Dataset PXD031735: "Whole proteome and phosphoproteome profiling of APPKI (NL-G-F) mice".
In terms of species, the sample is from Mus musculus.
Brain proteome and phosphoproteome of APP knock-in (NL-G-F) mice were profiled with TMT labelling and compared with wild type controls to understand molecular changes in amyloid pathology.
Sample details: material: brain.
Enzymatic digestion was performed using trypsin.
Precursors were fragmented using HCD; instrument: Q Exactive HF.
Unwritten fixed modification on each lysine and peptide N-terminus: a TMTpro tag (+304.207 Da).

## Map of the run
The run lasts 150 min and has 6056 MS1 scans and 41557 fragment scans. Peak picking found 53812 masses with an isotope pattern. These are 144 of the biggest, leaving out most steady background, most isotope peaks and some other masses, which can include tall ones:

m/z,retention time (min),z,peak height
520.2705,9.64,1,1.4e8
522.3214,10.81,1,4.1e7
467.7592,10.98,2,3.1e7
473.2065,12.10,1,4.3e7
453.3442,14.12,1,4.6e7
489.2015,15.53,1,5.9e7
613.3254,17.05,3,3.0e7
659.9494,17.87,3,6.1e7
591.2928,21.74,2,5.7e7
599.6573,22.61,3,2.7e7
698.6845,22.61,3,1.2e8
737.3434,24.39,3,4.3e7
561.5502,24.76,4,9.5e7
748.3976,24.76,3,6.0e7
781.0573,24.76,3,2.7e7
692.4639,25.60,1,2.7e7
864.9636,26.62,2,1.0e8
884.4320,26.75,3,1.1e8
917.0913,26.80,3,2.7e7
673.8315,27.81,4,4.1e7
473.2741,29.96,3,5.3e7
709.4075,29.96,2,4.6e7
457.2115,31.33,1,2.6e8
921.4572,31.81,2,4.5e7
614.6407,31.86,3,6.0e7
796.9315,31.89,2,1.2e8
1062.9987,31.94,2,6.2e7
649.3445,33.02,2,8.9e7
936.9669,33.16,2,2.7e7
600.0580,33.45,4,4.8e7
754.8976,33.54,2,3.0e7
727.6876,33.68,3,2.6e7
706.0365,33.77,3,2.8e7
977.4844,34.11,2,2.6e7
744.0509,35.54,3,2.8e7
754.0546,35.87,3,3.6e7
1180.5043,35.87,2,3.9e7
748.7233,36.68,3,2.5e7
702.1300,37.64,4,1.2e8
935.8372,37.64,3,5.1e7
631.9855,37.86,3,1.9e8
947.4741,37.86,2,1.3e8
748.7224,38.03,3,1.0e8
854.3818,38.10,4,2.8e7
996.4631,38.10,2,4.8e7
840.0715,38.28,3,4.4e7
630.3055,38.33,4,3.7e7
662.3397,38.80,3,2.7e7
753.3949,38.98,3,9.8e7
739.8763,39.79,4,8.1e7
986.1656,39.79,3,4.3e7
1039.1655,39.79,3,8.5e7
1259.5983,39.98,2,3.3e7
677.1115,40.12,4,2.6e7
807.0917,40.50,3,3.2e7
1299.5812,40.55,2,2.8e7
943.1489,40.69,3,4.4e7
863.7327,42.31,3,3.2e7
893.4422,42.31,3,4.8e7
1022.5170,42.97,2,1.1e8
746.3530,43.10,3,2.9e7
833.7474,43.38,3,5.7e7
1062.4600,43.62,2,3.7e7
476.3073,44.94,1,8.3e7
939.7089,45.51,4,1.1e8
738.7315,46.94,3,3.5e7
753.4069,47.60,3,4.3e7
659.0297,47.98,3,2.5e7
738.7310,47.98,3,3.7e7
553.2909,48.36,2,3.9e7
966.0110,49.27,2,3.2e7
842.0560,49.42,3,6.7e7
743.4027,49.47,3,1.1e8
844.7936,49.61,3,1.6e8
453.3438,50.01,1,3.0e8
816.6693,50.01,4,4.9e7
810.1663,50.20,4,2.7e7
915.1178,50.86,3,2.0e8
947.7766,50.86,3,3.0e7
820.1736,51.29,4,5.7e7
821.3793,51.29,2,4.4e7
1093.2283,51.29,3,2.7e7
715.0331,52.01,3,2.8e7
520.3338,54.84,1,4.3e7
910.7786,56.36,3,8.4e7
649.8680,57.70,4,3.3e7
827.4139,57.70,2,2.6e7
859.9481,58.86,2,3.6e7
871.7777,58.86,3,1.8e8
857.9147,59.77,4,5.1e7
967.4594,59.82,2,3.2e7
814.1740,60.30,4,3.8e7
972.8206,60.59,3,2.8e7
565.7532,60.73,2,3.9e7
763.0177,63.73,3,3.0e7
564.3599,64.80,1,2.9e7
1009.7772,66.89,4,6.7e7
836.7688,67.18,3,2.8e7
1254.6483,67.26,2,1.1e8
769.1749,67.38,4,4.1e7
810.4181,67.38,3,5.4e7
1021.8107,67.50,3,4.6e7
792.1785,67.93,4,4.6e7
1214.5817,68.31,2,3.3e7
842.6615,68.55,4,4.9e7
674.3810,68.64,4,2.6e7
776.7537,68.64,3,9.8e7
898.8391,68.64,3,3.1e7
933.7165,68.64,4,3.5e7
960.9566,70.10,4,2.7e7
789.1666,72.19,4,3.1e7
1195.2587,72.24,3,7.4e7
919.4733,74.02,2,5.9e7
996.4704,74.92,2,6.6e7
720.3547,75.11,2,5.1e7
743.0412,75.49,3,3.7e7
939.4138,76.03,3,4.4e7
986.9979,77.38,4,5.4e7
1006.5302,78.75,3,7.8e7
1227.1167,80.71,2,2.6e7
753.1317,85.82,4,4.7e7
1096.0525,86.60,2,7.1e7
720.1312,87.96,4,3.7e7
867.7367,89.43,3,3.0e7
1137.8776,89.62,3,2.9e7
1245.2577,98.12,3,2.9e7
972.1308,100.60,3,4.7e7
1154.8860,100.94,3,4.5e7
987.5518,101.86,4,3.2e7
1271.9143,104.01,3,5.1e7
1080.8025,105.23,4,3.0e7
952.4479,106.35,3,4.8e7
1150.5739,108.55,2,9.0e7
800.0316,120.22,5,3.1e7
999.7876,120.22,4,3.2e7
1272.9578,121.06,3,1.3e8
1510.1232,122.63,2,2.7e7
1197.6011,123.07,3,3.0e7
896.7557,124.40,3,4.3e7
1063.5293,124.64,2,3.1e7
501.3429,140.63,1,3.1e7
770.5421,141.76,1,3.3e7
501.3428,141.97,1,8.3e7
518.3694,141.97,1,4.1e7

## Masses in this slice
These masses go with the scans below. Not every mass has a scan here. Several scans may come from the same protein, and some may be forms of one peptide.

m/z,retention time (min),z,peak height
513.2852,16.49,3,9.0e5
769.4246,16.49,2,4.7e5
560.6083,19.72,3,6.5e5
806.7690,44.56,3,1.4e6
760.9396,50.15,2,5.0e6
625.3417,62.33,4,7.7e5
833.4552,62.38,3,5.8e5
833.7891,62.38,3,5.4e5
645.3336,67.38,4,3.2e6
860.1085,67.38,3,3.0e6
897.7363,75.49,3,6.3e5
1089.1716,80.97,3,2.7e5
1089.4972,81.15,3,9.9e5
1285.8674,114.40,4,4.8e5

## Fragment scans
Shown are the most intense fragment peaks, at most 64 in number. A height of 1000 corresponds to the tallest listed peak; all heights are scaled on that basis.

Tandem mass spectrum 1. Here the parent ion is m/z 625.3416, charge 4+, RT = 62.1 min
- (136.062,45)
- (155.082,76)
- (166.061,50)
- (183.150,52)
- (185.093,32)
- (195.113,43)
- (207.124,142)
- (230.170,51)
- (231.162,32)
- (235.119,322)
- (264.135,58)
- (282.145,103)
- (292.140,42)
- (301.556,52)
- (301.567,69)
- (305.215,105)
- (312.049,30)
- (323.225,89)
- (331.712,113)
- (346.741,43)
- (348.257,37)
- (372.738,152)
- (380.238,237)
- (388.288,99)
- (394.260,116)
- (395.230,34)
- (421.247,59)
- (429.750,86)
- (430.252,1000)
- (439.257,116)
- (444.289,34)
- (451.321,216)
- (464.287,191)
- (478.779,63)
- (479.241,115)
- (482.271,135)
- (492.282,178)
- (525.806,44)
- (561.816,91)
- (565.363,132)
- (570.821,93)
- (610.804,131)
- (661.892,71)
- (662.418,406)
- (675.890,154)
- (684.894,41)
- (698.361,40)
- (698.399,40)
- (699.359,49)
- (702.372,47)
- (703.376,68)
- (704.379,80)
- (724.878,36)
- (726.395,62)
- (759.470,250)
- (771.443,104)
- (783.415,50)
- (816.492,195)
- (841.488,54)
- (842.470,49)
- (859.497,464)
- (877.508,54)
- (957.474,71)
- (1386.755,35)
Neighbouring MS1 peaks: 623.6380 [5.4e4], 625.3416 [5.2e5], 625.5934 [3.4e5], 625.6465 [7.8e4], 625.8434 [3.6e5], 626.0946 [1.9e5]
Fragment annotation: 451.32 (y_1) | 565.36 (y_2) | 662.42 (y_3) | 331.71 (y_3 2+) | 759.47 (y_4) | 380.24 (y_4 2+) | 816.49 (y_5) | 525.81 (y_7 2+) | 771.44 (y_12 2+) | 231.16 (b_1 2+) | 957.47 (b_5) | 479.24 (b_5 2+) | 724.88 (b_10 2+) | 372.74 (b_4-H3PO4 2+) | 859.50 (b_5-H3PO4) | 430.25 (b_5-H3PO4 2+) | 478.78 (b_6-H3PO4 2+) | 570.82 (b_8-H3PO4 2+) | 610.80 (b_8-H2O 2+) | 675.89 (b_10-H3PO4 2+) | 155.08 (int GP) | 185.09 (int PS) | 195.11 (int PP) | 207.12 (int PH-CO) | 235.12 (int PH) | 264.14 (int PPS-H2O) | 282.15 (int PPS) | 292.14 (int PHG) | 395.23 (int PSPL) | 492.28 (int PPSPL) | 305.22 (cleaved tag)
Call: RTLS[Phospho]DPPSPLPHGPPNK
Confidence: likely, 80%
Alternatives: RT[Phospho]LSDPPSPLPHGPPNK - unlikely, 20%

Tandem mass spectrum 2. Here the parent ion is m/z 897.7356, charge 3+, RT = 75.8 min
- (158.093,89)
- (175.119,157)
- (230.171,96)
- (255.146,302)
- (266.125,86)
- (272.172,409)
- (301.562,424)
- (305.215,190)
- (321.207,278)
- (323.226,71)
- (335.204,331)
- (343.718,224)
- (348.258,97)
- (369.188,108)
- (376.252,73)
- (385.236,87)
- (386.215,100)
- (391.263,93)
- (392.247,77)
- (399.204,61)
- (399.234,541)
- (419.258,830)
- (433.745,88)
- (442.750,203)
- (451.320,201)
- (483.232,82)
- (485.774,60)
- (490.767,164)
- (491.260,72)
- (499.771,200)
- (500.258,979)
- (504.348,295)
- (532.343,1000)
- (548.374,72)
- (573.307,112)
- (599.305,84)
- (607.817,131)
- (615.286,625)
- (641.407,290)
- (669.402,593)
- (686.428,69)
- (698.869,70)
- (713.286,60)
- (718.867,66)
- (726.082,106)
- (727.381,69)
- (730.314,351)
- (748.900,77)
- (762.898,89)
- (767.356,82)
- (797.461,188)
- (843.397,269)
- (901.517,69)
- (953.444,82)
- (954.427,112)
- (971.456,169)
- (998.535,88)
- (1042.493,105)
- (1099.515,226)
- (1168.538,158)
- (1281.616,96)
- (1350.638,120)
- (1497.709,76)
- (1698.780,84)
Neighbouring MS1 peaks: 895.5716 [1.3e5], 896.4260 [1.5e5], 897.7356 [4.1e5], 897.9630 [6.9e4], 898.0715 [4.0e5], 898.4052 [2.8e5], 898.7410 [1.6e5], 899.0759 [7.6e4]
Fragment annotation: 175.12 (y_1) | 272.17 (y_2) | 386.22 (y_3) | 500.26 (y_4) | 615.29 (y_5) | 730.31 (y_6) | 843.40 (y_7) | 971.46 (y_8) | 1042.49 (y_9) | 1099.52 (y_10) | 419.26 (b_1) | 532.34 (b_2) | 669.40 (b_3) | 335.20 (b_3 2+) | 797.46 (b_4) | 399.23 (b_4 2+) | 442.75 (b_5 2+) | 998.54 (b_6) | 499.77 (b_6 2+) | 573.31 (b_7 2+) | 158.09 (y_1-NH3) | 255.15 (y_2-NH3) | 369.19 (y_3-NH3) | 483.23 (y_4-NH3) | 713.29 (y_6-NH3) | 953.44 (y_8-H2O) | 954.43 (y_8-NH3) | 1168.54 (y_11-H3PO4) | 1281.62 (y_12-H3PO4) | 433.75 (b_5-H2O 2+) | 490.77 (b_6-H2O 2+) | 491.26 (b_6-NH3 2+) | 607.82 (b_8-H3PO4 2+) | 391.26 (a_1) | 504.35 (a_2) | 641.41 (a_3) | 266.13 (int HQ) | 305.22 (cleaved tag)
Call: NLHQSNFS[Phospho]LS[Phospho]GAQIDDNNPR
Confidence: confident, 99%
Alternatives: none close

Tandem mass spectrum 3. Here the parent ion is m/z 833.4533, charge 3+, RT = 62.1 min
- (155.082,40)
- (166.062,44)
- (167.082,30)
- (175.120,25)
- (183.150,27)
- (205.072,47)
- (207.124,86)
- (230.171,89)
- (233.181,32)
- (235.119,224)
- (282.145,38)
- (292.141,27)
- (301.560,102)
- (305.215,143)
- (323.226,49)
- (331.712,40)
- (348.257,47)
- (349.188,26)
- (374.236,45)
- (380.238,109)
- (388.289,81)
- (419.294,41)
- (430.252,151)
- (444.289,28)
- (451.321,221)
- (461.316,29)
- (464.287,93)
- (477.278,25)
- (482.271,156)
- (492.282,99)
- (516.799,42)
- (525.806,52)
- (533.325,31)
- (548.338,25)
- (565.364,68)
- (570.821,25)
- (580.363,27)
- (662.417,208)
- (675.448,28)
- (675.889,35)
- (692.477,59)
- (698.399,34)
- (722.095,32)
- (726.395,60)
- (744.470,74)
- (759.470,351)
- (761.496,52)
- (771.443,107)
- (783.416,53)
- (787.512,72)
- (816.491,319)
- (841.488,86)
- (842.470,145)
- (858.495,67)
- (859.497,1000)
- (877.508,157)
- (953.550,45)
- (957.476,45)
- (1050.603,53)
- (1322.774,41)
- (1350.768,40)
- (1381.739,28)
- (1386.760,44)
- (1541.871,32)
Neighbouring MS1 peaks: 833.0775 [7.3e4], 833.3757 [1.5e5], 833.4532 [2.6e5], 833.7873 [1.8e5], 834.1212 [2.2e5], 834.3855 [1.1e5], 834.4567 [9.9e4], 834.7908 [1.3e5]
Fragment annotation: 451.32 (y_1) | 565.36 (y_2) | 662.42 (y_3) | 331.71 (y_3 2+) | 759.47 (y_4) | 380.24 (y_4 2+) | 816.49 (y_5) | 953.55 (y_6) | 477.28 (y_6 2+) | 1050.60 (y_7) | 525.81 (y_7 2+) | 1541.87 (y_12) | 771.44 (y_12 2+) | 461.32 (b_1) | 675.45 (b_3) | 957.48 (b_5) | 548.34 (y_2-NH3) | 744.47 (b_4-H3PO4) | 859.50 (b_5-H3PO4) | 430.25 (b_5-H3PO4 2+) | 570.82 (b_8-H3PO4 2+) | 1350.77 (b_10-H3PO4) | 675.89 (b_10-H3PO4 2+) | 155.08 (int GP) | 207.12 (int PH-CO) | 235.12 (int PH) | 282.15 (int PPS) | 292.14 (int PHG) | 492.28 (int PPSPL) | 305.22 (cleaved tag)
Call: RTLS[Phospho]DPPSPLPHGPPNK
Confidence: probable, 95%
Alternatives: none close

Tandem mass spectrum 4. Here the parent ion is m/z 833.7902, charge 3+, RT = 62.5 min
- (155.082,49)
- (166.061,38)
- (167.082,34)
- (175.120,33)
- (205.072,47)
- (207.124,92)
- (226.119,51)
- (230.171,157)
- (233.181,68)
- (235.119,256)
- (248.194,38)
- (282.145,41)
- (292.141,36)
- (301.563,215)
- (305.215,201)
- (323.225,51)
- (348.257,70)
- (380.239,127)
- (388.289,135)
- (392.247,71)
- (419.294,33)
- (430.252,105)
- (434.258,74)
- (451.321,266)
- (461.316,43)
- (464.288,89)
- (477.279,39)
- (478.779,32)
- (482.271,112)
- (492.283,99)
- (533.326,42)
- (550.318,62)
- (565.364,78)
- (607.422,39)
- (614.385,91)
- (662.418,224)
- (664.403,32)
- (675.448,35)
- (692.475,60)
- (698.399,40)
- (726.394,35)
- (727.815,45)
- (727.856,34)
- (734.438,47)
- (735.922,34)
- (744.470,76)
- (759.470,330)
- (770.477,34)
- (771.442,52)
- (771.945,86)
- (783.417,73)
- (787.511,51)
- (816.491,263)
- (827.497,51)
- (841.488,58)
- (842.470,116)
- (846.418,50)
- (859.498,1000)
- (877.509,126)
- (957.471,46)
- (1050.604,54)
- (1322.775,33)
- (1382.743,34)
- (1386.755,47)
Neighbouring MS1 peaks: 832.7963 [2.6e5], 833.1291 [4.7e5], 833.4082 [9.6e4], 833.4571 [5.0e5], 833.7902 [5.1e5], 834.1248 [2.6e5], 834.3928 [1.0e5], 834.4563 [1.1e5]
Fragment annotation: 451.32 (y_1) | 565.36 (y_2) | 662.42 (y_3) | 759.47 (y_4) | 380.24 (y_4 2+) | 816.49 (y_5) | 477.28 (y_6 2+) | 1050.60 (y_7) | 771.44 (y_12 2+) | 461.32 (b_1) | 675.45 (b_3) | 957.47 (b_5) | 744.47 (b_4-H3PO4) | 859.50 (b_5-H3PO4) | 430.25 (b_5-H3PO4 2+) | 478.78 (b_6-H3PO4 2+) | 155.08 (int GP) | 207.12 (int PH-CO) | 235.12 (int PH) | 282.15 (int PPS) | 292.14 (int PHG) | 492.28 (int PPSPL) | 305.22 (cleaved tag) | 771.95 (y_12 2+ isotope)
Call: RTLS[Phospho]DPPSPLPHGPPNK selected as M+1
Confidence: probable, 95%
Alternatives: RT[Phospho]LSDPPSPLPHGPPNK selected as M+1 - unlikely, 5%

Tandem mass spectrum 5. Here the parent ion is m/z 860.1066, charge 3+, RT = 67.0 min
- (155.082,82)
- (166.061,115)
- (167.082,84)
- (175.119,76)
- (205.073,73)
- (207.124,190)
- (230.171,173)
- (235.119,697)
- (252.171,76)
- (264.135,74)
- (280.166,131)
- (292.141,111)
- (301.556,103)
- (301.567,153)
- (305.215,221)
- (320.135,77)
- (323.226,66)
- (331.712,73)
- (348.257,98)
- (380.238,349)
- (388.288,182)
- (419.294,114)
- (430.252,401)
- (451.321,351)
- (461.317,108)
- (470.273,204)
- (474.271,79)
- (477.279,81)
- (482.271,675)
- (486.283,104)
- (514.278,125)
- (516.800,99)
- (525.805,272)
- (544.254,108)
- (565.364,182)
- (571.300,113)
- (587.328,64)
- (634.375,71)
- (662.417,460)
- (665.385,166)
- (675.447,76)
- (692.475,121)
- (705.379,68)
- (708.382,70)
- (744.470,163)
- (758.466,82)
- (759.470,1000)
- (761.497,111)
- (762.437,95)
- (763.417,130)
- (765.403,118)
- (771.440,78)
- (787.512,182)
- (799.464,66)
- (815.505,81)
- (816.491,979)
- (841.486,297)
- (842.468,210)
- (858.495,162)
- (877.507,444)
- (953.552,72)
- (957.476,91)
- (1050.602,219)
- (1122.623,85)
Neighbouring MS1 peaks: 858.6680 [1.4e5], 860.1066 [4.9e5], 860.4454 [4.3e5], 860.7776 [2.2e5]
Relative to scan 3, this peptide measures about 79.96 Da heavier. Shared peaks include that scan's y_3 2+, y_4, y_4 2+, y_5, y_6, y_6 2+, y_7 and y_7 2+.
Fragment annotation: 451.32 (y_1) | 565.36 (y_2) | 662.42 (y_3) | 331.71 (y_3 2+) | 759.47 (y_4) | 380.24 (y_4 2+) | 816.49 (y_5) | 953.55 (y_6) | 477.28 (y_6 2+) | 1050.60 (y_7) | 525.81 (y_7 2+) | 461.32 (b_1) | 675.45 (b_3) | 957.48 (b_5) | 799.46 (y_5-NH3) | 665.39 (y_10-H3PO4 2+) | 762.44 (y_12-H3PO4 2+) | 744.47 (b_4-H3PO4) | 430.25 (b_5-H3PO4 2+) | 155.08 (int GP) | 207.12 (int PH-CO) | 235.12 (int PH) | 292.14 (int PHG) | 305.22 (cleaved tag)
Call: RTLS[Phospho]DPPS[Phospho]PLPHGPPNK
Confidence: probable, 95%
Alternatives: none close

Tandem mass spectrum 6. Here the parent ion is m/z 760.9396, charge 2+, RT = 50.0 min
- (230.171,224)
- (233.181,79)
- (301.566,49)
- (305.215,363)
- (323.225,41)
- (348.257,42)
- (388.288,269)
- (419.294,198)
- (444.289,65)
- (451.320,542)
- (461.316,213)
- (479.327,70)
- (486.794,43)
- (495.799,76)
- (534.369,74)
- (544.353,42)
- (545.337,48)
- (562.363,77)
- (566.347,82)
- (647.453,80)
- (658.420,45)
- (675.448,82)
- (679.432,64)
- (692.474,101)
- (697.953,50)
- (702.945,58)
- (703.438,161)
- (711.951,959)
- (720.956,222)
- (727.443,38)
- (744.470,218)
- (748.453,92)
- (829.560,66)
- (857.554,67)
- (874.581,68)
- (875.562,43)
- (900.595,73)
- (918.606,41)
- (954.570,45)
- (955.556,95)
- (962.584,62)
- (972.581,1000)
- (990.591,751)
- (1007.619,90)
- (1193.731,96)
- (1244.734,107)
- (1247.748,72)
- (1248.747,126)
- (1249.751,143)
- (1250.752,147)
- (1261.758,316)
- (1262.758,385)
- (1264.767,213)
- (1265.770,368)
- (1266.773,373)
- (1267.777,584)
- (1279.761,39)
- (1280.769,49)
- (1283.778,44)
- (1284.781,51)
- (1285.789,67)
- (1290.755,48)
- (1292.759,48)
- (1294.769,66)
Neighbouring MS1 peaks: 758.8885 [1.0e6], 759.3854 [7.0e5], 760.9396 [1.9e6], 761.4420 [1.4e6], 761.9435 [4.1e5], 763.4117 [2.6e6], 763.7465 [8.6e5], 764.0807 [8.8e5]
Fragment annotation: 451.32 (y_1) | 566.35 (y_2) | 679.43 (y_3) | 461.32 (b_1) | 562.36 (b_2) | 675.45 (b_3) | 748.45 (y_4-H3PO4) | 962.58 (y_6-H3PO4) | 544.35 (b_2-H2O) | 545.34 (b_2-NH3) | 658.42 (b_3-NH3) | 744.47 (b_4-H3PO4) | 857.55 (b_5-H3PO4) | 972.58 (b_6-H3PO4) | 486.79 (b_6-H3PO4 2+) | 534.37 (a_2) | 647.45 (a_3) | 711.95 (prec-H3PO4 2+) | 305.22 (cleaved tag)
Call: RTLS[Phospho]IDK
Confidence: possible, 50%
Alternatives: RTIS[Phospho]LDK - possible, 50%

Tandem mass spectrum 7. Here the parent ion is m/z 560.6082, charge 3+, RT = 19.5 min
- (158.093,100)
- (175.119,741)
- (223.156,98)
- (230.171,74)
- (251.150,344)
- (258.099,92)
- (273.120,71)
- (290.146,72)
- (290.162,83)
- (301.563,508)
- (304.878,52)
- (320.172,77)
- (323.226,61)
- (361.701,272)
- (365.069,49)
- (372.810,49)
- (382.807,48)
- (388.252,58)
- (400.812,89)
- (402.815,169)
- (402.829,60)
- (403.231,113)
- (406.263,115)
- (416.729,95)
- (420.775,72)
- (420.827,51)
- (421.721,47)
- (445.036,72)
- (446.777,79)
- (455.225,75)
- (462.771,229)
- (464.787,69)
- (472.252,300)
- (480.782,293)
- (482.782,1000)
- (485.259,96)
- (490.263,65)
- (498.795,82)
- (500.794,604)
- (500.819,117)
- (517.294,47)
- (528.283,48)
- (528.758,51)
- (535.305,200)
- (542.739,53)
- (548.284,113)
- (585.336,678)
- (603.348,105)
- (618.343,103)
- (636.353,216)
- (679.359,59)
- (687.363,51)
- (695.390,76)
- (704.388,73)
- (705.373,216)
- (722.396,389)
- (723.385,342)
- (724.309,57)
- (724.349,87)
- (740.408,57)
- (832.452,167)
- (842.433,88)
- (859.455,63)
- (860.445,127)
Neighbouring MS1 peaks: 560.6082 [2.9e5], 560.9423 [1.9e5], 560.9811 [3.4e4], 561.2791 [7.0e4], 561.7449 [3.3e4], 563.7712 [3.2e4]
Fragment annotation: 175.12 (y_1) | 290.15 (y_2) | 403.23 (y_3) | 406.26 (b_1) | 535.31 (b_2) | 636.35 (b_3) | 723.39 (b_4) | 860.45 (b_5) | 158.09 (y_1-NH3) | 273.12 (y_2-NH3) | 472.25 (y_4-H3PO4) | 585.34 (y_5-H3PO4) | 722.40 (y_6-H3PO4) | 361.70 (y_6-H3PO4 2+) | 859.46 (y_7-H3PO4) | 517.29 (b_2-H2O) | 618.34 (b_3-H2O) | 705.37 (b_4-H2O) | 842.43 (b_5-H2O) | 421.72 (b_5-H2O 2+) | 695.39 (a_4) | 832.45 (a_5) | 223.16 (int HL-CO) | 251.15 (int HL)
Call: TETSHHLS[Phospho]LDR
Confidence: confident, 99%
Alternatives: none close

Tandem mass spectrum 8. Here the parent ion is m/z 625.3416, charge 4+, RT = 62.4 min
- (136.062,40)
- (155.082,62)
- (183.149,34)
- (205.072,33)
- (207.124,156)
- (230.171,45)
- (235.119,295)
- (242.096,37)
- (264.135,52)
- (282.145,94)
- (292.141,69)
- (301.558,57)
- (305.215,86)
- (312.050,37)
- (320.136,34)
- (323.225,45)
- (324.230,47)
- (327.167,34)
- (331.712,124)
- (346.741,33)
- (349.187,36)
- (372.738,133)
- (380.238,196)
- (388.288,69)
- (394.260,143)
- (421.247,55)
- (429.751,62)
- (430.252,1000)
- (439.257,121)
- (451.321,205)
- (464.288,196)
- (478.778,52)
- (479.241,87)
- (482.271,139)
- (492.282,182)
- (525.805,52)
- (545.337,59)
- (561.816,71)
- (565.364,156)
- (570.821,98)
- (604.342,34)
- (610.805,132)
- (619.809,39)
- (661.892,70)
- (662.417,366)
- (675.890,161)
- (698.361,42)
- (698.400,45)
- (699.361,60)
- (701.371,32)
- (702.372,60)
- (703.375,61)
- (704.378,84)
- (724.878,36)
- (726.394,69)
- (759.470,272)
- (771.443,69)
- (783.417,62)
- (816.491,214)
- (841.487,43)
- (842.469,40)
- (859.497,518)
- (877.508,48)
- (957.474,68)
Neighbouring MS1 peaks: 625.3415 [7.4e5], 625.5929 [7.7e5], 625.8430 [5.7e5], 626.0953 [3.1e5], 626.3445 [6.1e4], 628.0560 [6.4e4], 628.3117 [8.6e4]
The same neutral mass as scan 3, in a different charge state and at about the same time. Shared peaks include scan 3's y_2, y_3, y_3 2+, y_4, y_4 2+, y_5, y_7 2+ and y_12 2+.
Fragment annotation: 451.32 (y_1) | 565.36 (y_2) | 662.42 (y_3) | 331.71 (y_3 2+) | 759.47 (y_4) | 380.24 (y_4 2+) | 816.49 (y_5) | 525.81 (y_7 2+) | 771.44 (y_12 2+) | 957.47 (b_5) | 479.24 (b_5 2+) | 619.81 (b_8 2+) | 724.88 (b_10 2+) | 545.34 (b_2-NH3) | 372.74 (b_4-H3PO4 2+) | 859.50 (b_5-H3PO4) | 430.25 (b_5-H3PO4 2+) | 478.78 (b_6-H3PO4 2+) | 570.82 (b_8-H3PO4 2+) | 610.81 (b_8-H2O 2+) | 675.89 (b_10-H3PO4 2+) | 155.08 (int GP) | 207.12 (int PH-CO) | 235.12 (int PH) | 264.14 (int PPS-H2O) | 282.15 (int PPS) | 292.14 (int PHG) | 492.28 (int PPSPL) | 305.22 (cleaved tag)
Call: RTLS[Phospho]DPPSPLPHGPPNK
Confidence: probable, 95%
Alternatives: RT[Phospho]LSDPPSPLPHGPPNK - unlikely, 5%

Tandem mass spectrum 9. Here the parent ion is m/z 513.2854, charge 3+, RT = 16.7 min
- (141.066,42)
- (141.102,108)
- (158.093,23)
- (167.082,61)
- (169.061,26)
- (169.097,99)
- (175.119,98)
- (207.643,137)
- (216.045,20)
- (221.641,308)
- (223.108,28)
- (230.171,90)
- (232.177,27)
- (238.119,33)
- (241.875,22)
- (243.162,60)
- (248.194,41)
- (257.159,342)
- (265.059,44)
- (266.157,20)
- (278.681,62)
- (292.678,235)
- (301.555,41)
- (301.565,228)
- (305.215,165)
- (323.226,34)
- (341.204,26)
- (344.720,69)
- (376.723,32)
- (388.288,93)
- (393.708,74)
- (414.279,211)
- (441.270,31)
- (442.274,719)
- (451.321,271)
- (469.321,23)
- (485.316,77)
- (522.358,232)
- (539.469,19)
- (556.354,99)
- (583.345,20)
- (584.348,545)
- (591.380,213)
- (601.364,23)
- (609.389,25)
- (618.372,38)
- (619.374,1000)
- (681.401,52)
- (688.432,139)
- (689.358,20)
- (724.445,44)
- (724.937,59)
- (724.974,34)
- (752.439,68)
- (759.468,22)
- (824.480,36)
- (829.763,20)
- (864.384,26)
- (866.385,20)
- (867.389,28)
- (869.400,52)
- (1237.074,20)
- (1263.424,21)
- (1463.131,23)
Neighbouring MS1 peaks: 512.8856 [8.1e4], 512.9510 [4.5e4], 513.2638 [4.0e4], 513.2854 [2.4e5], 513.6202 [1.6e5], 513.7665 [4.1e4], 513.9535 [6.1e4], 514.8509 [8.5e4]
Fragment annotation: 451.32 (y_1) | 522.36 (y_2) | 689.36 (y_3) | 393.71 (y_4 2+) | 442.27 (b_1) | 221.64 (b_1 2+) | 257.16 (b_2 2+) | 584.35 (b_3) | 292.68 (b_3 2+) | 681.40 (b_4) | 341.20 (b_4 2+) | 752.44 (b_5) | 376.72 (b_5 2+) | 591.38 (y_3-H3PO4) | 688.43 (y_4-H3PO4) | 344.72 (y_4-H3PO4 2+) | 759.47 (y_5-H3PO4) | 414.28 (a_1) | 485.32 (a_2) | 556.35 (a_3) | 724.45 (a_5) | 141.10 (int AP-CO) | 169.10 (int AP) | 265.06 (int PS[Phospho]) | 305.22 (cleaved tag)
Call: HAAPAPS[Phospho]AK
Confidence: confident, 99%
Alternatives: none close

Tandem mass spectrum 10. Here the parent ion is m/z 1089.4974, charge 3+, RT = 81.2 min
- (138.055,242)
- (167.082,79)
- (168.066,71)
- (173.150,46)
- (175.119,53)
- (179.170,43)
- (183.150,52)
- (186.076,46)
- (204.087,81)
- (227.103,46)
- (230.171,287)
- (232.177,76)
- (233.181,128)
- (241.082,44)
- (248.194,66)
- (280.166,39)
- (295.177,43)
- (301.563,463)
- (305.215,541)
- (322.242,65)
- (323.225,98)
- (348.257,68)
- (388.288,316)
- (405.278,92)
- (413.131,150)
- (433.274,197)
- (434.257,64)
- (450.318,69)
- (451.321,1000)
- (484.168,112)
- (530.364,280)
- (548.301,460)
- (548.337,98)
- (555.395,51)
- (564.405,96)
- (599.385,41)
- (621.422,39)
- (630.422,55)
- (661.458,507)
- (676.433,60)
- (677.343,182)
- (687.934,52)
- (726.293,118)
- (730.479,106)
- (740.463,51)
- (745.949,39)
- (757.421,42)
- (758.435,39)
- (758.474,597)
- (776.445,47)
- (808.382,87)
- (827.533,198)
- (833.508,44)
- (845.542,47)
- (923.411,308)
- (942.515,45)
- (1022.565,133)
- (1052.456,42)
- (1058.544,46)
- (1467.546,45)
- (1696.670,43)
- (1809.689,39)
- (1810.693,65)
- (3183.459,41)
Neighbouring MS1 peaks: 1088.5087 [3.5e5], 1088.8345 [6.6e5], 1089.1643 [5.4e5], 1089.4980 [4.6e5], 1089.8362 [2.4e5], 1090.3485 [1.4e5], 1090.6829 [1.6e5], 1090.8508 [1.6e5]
Fragment annotation: 451.32 (y_1) | 564.41 (y_2) | 661.46 (y_3) | 433.27 (b_1) | 548.30 (b_2) | 677.34 (b_3) | 808.38 (b_4) | 923.41 (b_5) | 1052.46 (b_6) | 730.48 (y_4-H3PO4) | 827.53 (y_5-H3PO4) | 630.42 (y_6-H3PO4 2+) | 687.93 (y_7-H3PO4 2+) | 1809.69 (b_13-H3PO4) | 405.28 (a_1) | 776.45 (int LDDK) | 305.22 (cleaved tag) | 1810.69 (b_13-H3PO4 isotope)
Call: QDEMDES[Phospho]DDDLDDKPS[Phospho]PIK selected as M+2
Confidence: confident, 99%
Alternatives: none close

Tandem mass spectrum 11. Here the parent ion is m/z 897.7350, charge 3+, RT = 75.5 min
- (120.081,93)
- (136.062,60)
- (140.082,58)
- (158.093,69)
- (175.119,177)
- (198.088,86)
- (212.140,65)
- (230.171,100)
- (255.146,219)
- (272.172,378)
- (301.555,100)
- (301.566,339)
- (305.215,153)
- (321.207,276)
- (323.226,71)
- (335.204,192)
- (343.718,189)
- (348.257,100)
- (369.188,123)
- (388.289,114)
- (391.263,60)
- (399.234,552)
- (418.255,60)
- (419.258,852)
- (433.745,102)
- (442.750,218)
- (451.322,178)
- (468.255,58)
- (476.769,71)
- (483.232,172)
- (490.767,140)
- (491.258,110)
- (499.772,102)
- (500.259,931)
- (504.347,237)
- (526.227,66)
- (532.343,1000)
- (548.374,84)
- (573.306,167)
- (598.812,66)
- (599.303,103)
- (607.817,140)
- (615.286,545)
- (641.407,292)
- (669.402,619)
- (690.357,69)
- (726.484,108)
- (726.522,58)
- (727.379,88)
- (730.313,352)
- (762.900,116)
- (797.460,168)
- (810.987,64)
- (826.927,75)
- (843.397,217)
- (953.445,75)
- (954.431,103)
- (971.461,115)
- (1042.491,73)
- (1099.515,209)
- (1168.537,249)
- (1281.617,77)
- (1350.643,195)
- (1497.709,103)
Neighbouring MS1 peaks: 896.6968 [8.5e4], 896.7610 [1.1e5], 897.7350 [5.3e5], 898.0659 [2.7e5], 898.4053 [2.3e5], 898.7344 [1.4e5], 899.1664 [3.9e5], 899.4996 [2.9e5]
The same precursor as scan 2 and at about the same time. Shared peaks include scan 2's y_2, y_4, y_5, y_6, y_7, y_8, y_9 and y_10.
Fragment annotation: 175.12 (y_1) | 272.17 (y_2) | 500.26 (y_4) | 615.29 (y_5) | 730.31 (y_6) | 843.40 (y_7) | 971.46 (y_8) | 1042.49 (y_9) | 1099.52 (y_10) | 419.26 (b_1) | 532.34 (b_2) | 669.40 (b_3) | 335.20 (b_3 2+) | 797.46 (b_4) | 399.23 (b_4 2+) | 442.75 (b_5 2+) | 499.77 (b_6 2+) | 573.31 (b_7 2+) | 158.09 (y_1-NH3) | 255.15 (y_2-NH3) | 369.19 (y_3-NH3) | 483.23 (y_4-NH3) | 953.45 (y_8-H2O) | 954.43 (y_8-NH3) | 1168.54 (y_11-H3PO4) | 1281.62 (y_12-H3PO4) | 433.75 (b_5-H2O 2+) | 490.77 (b_6-H2O 2+) | 491.26 (b_6-NH3 2+) | 607.82 (b_8-H3PO4 2+) | 391.26 (a_1) | 504.35 (a_2) | 641.41 (a_3) | 120.08 (imm(F)) | 305.22 (cleaved tag)
Call: NLHQSNFS[Phospho]LS[Phospho]GAQIDDNNPR
Confidence: probable, 95%
Alternatives: NLHQS[Phospho]NFSLS[Phospho]GAQIDDNNPR - unlikely, 5%

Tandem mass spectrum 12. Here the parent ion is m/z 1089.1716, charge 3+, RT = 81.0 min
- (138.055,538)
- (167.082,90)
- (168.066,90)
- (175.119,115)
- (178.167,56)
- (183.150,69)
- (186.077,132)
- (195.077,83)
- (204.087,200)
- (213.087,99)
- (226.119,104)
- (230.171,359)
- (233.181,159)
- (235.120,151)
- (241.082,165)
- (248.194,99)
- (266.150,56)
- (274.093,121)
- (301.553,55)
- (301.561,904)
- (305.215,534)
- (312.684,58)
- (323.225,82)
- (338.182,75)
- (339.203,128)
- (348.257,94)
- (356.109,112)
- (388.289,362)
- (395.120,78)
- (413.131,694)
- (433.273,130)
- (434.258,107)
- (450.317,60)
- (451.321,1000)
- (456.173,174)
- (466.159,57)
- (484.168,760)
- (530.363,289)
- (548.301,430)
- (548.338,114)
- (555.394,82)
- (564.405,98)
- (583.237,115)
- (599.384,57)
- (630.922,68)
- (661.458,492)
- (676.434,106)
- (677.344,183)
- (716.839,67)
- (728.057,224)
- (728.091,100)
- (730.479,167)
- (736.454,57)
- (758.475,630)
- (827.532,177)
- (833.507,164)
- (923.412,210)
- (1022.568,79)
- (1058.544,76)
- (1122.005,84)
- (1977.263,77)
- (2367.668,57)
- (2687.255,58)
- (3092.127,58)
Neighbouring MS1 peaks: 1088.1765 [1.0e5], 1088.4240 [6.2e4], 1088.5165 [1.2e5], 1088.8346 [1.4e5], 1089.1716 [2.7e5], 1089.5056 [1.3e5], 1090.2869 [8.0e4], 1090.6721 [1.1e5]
Fragment annotation: 451.32 (y_1) | 564.41 (y_2) | 661.46 (y_3) | 433.27 (b_1) | 548.30 (b_2) | 677.34 (b_3) | 923.41 (b_5) | 730.48 (y_4-H3PO4) | 827.53 (y_5-H3PO4) | 305.22 (cleaved tag)
Call: QDEMDES[Phospho]DDDLDDKPS[Phospho]PIK selected as M+1
Confidence: confident, 99%
Alternatives: none close

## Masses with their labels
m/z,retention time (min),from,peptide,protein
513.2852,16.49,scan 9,HAAPAPS[Phospho]AK,Crmp1
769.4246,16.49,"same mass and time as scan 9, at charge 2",HAAPAPS[Phospho]AK,Crmp1
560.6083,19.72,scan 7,TETSHHLS[Phospho]LDR,Asap1
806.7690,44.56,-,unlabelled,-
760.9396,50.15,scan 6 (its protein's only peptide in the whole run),RTLS[Phospho]IDK (I or L uncertain),Mcm10 (or a close relative) (rests on one peptide)
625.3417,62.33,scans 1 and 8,RTLS[Phospho]DPPSPLPHGPPNK (site uncertain),Asap1
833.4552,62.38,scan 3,RTLS[Phospho]DPPSPLPHGPPNK,Asap1
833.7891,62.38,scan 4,RTLS[Phospho]DPPSPLPHGPPNK selected as M+1 (site uncertain),Asap1
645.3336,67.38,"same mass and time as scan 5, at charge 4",RTLS[Phospho]DPPS[Phospho]PLPHGPPNK,Asap1
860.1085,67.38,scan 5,RTLS[Phospho]DPPS[Phospho]PLPHGPPNK,Asap1
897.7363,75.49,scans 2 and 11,NLHQSNFS[Phospho]LS[Phospho]GAQIDDNNPR,Crmp1
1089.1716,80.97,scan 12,QDEMDES[Phospho]DDDLDDKPS[Phospho]PIK selected as M+1,Asap1
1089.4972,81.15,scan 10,QDEMDES[Phospho]DDDLDDKPS[Phospho]PIK selected as M+2,Asap1
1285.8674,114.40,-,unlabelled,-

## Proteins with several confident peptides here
- Scans 1, 3, 4, 5, 7, 8, 10 and 12: 3 peptides of Arf-GAP with SH3 domain, ANK repeat and PH domain-containing protein 1 (Asap1, Q9QWY8). These scans cover residues 726-744, 851-867 and 921-931 of its 1147 residues.
- Scans 2, 9 and 11: 2 peptides of Dihydropyrimidinase-related protein 1 (Crmp1, P97427). These scans cover residues 512-520 and 533-552 of its 572 residues.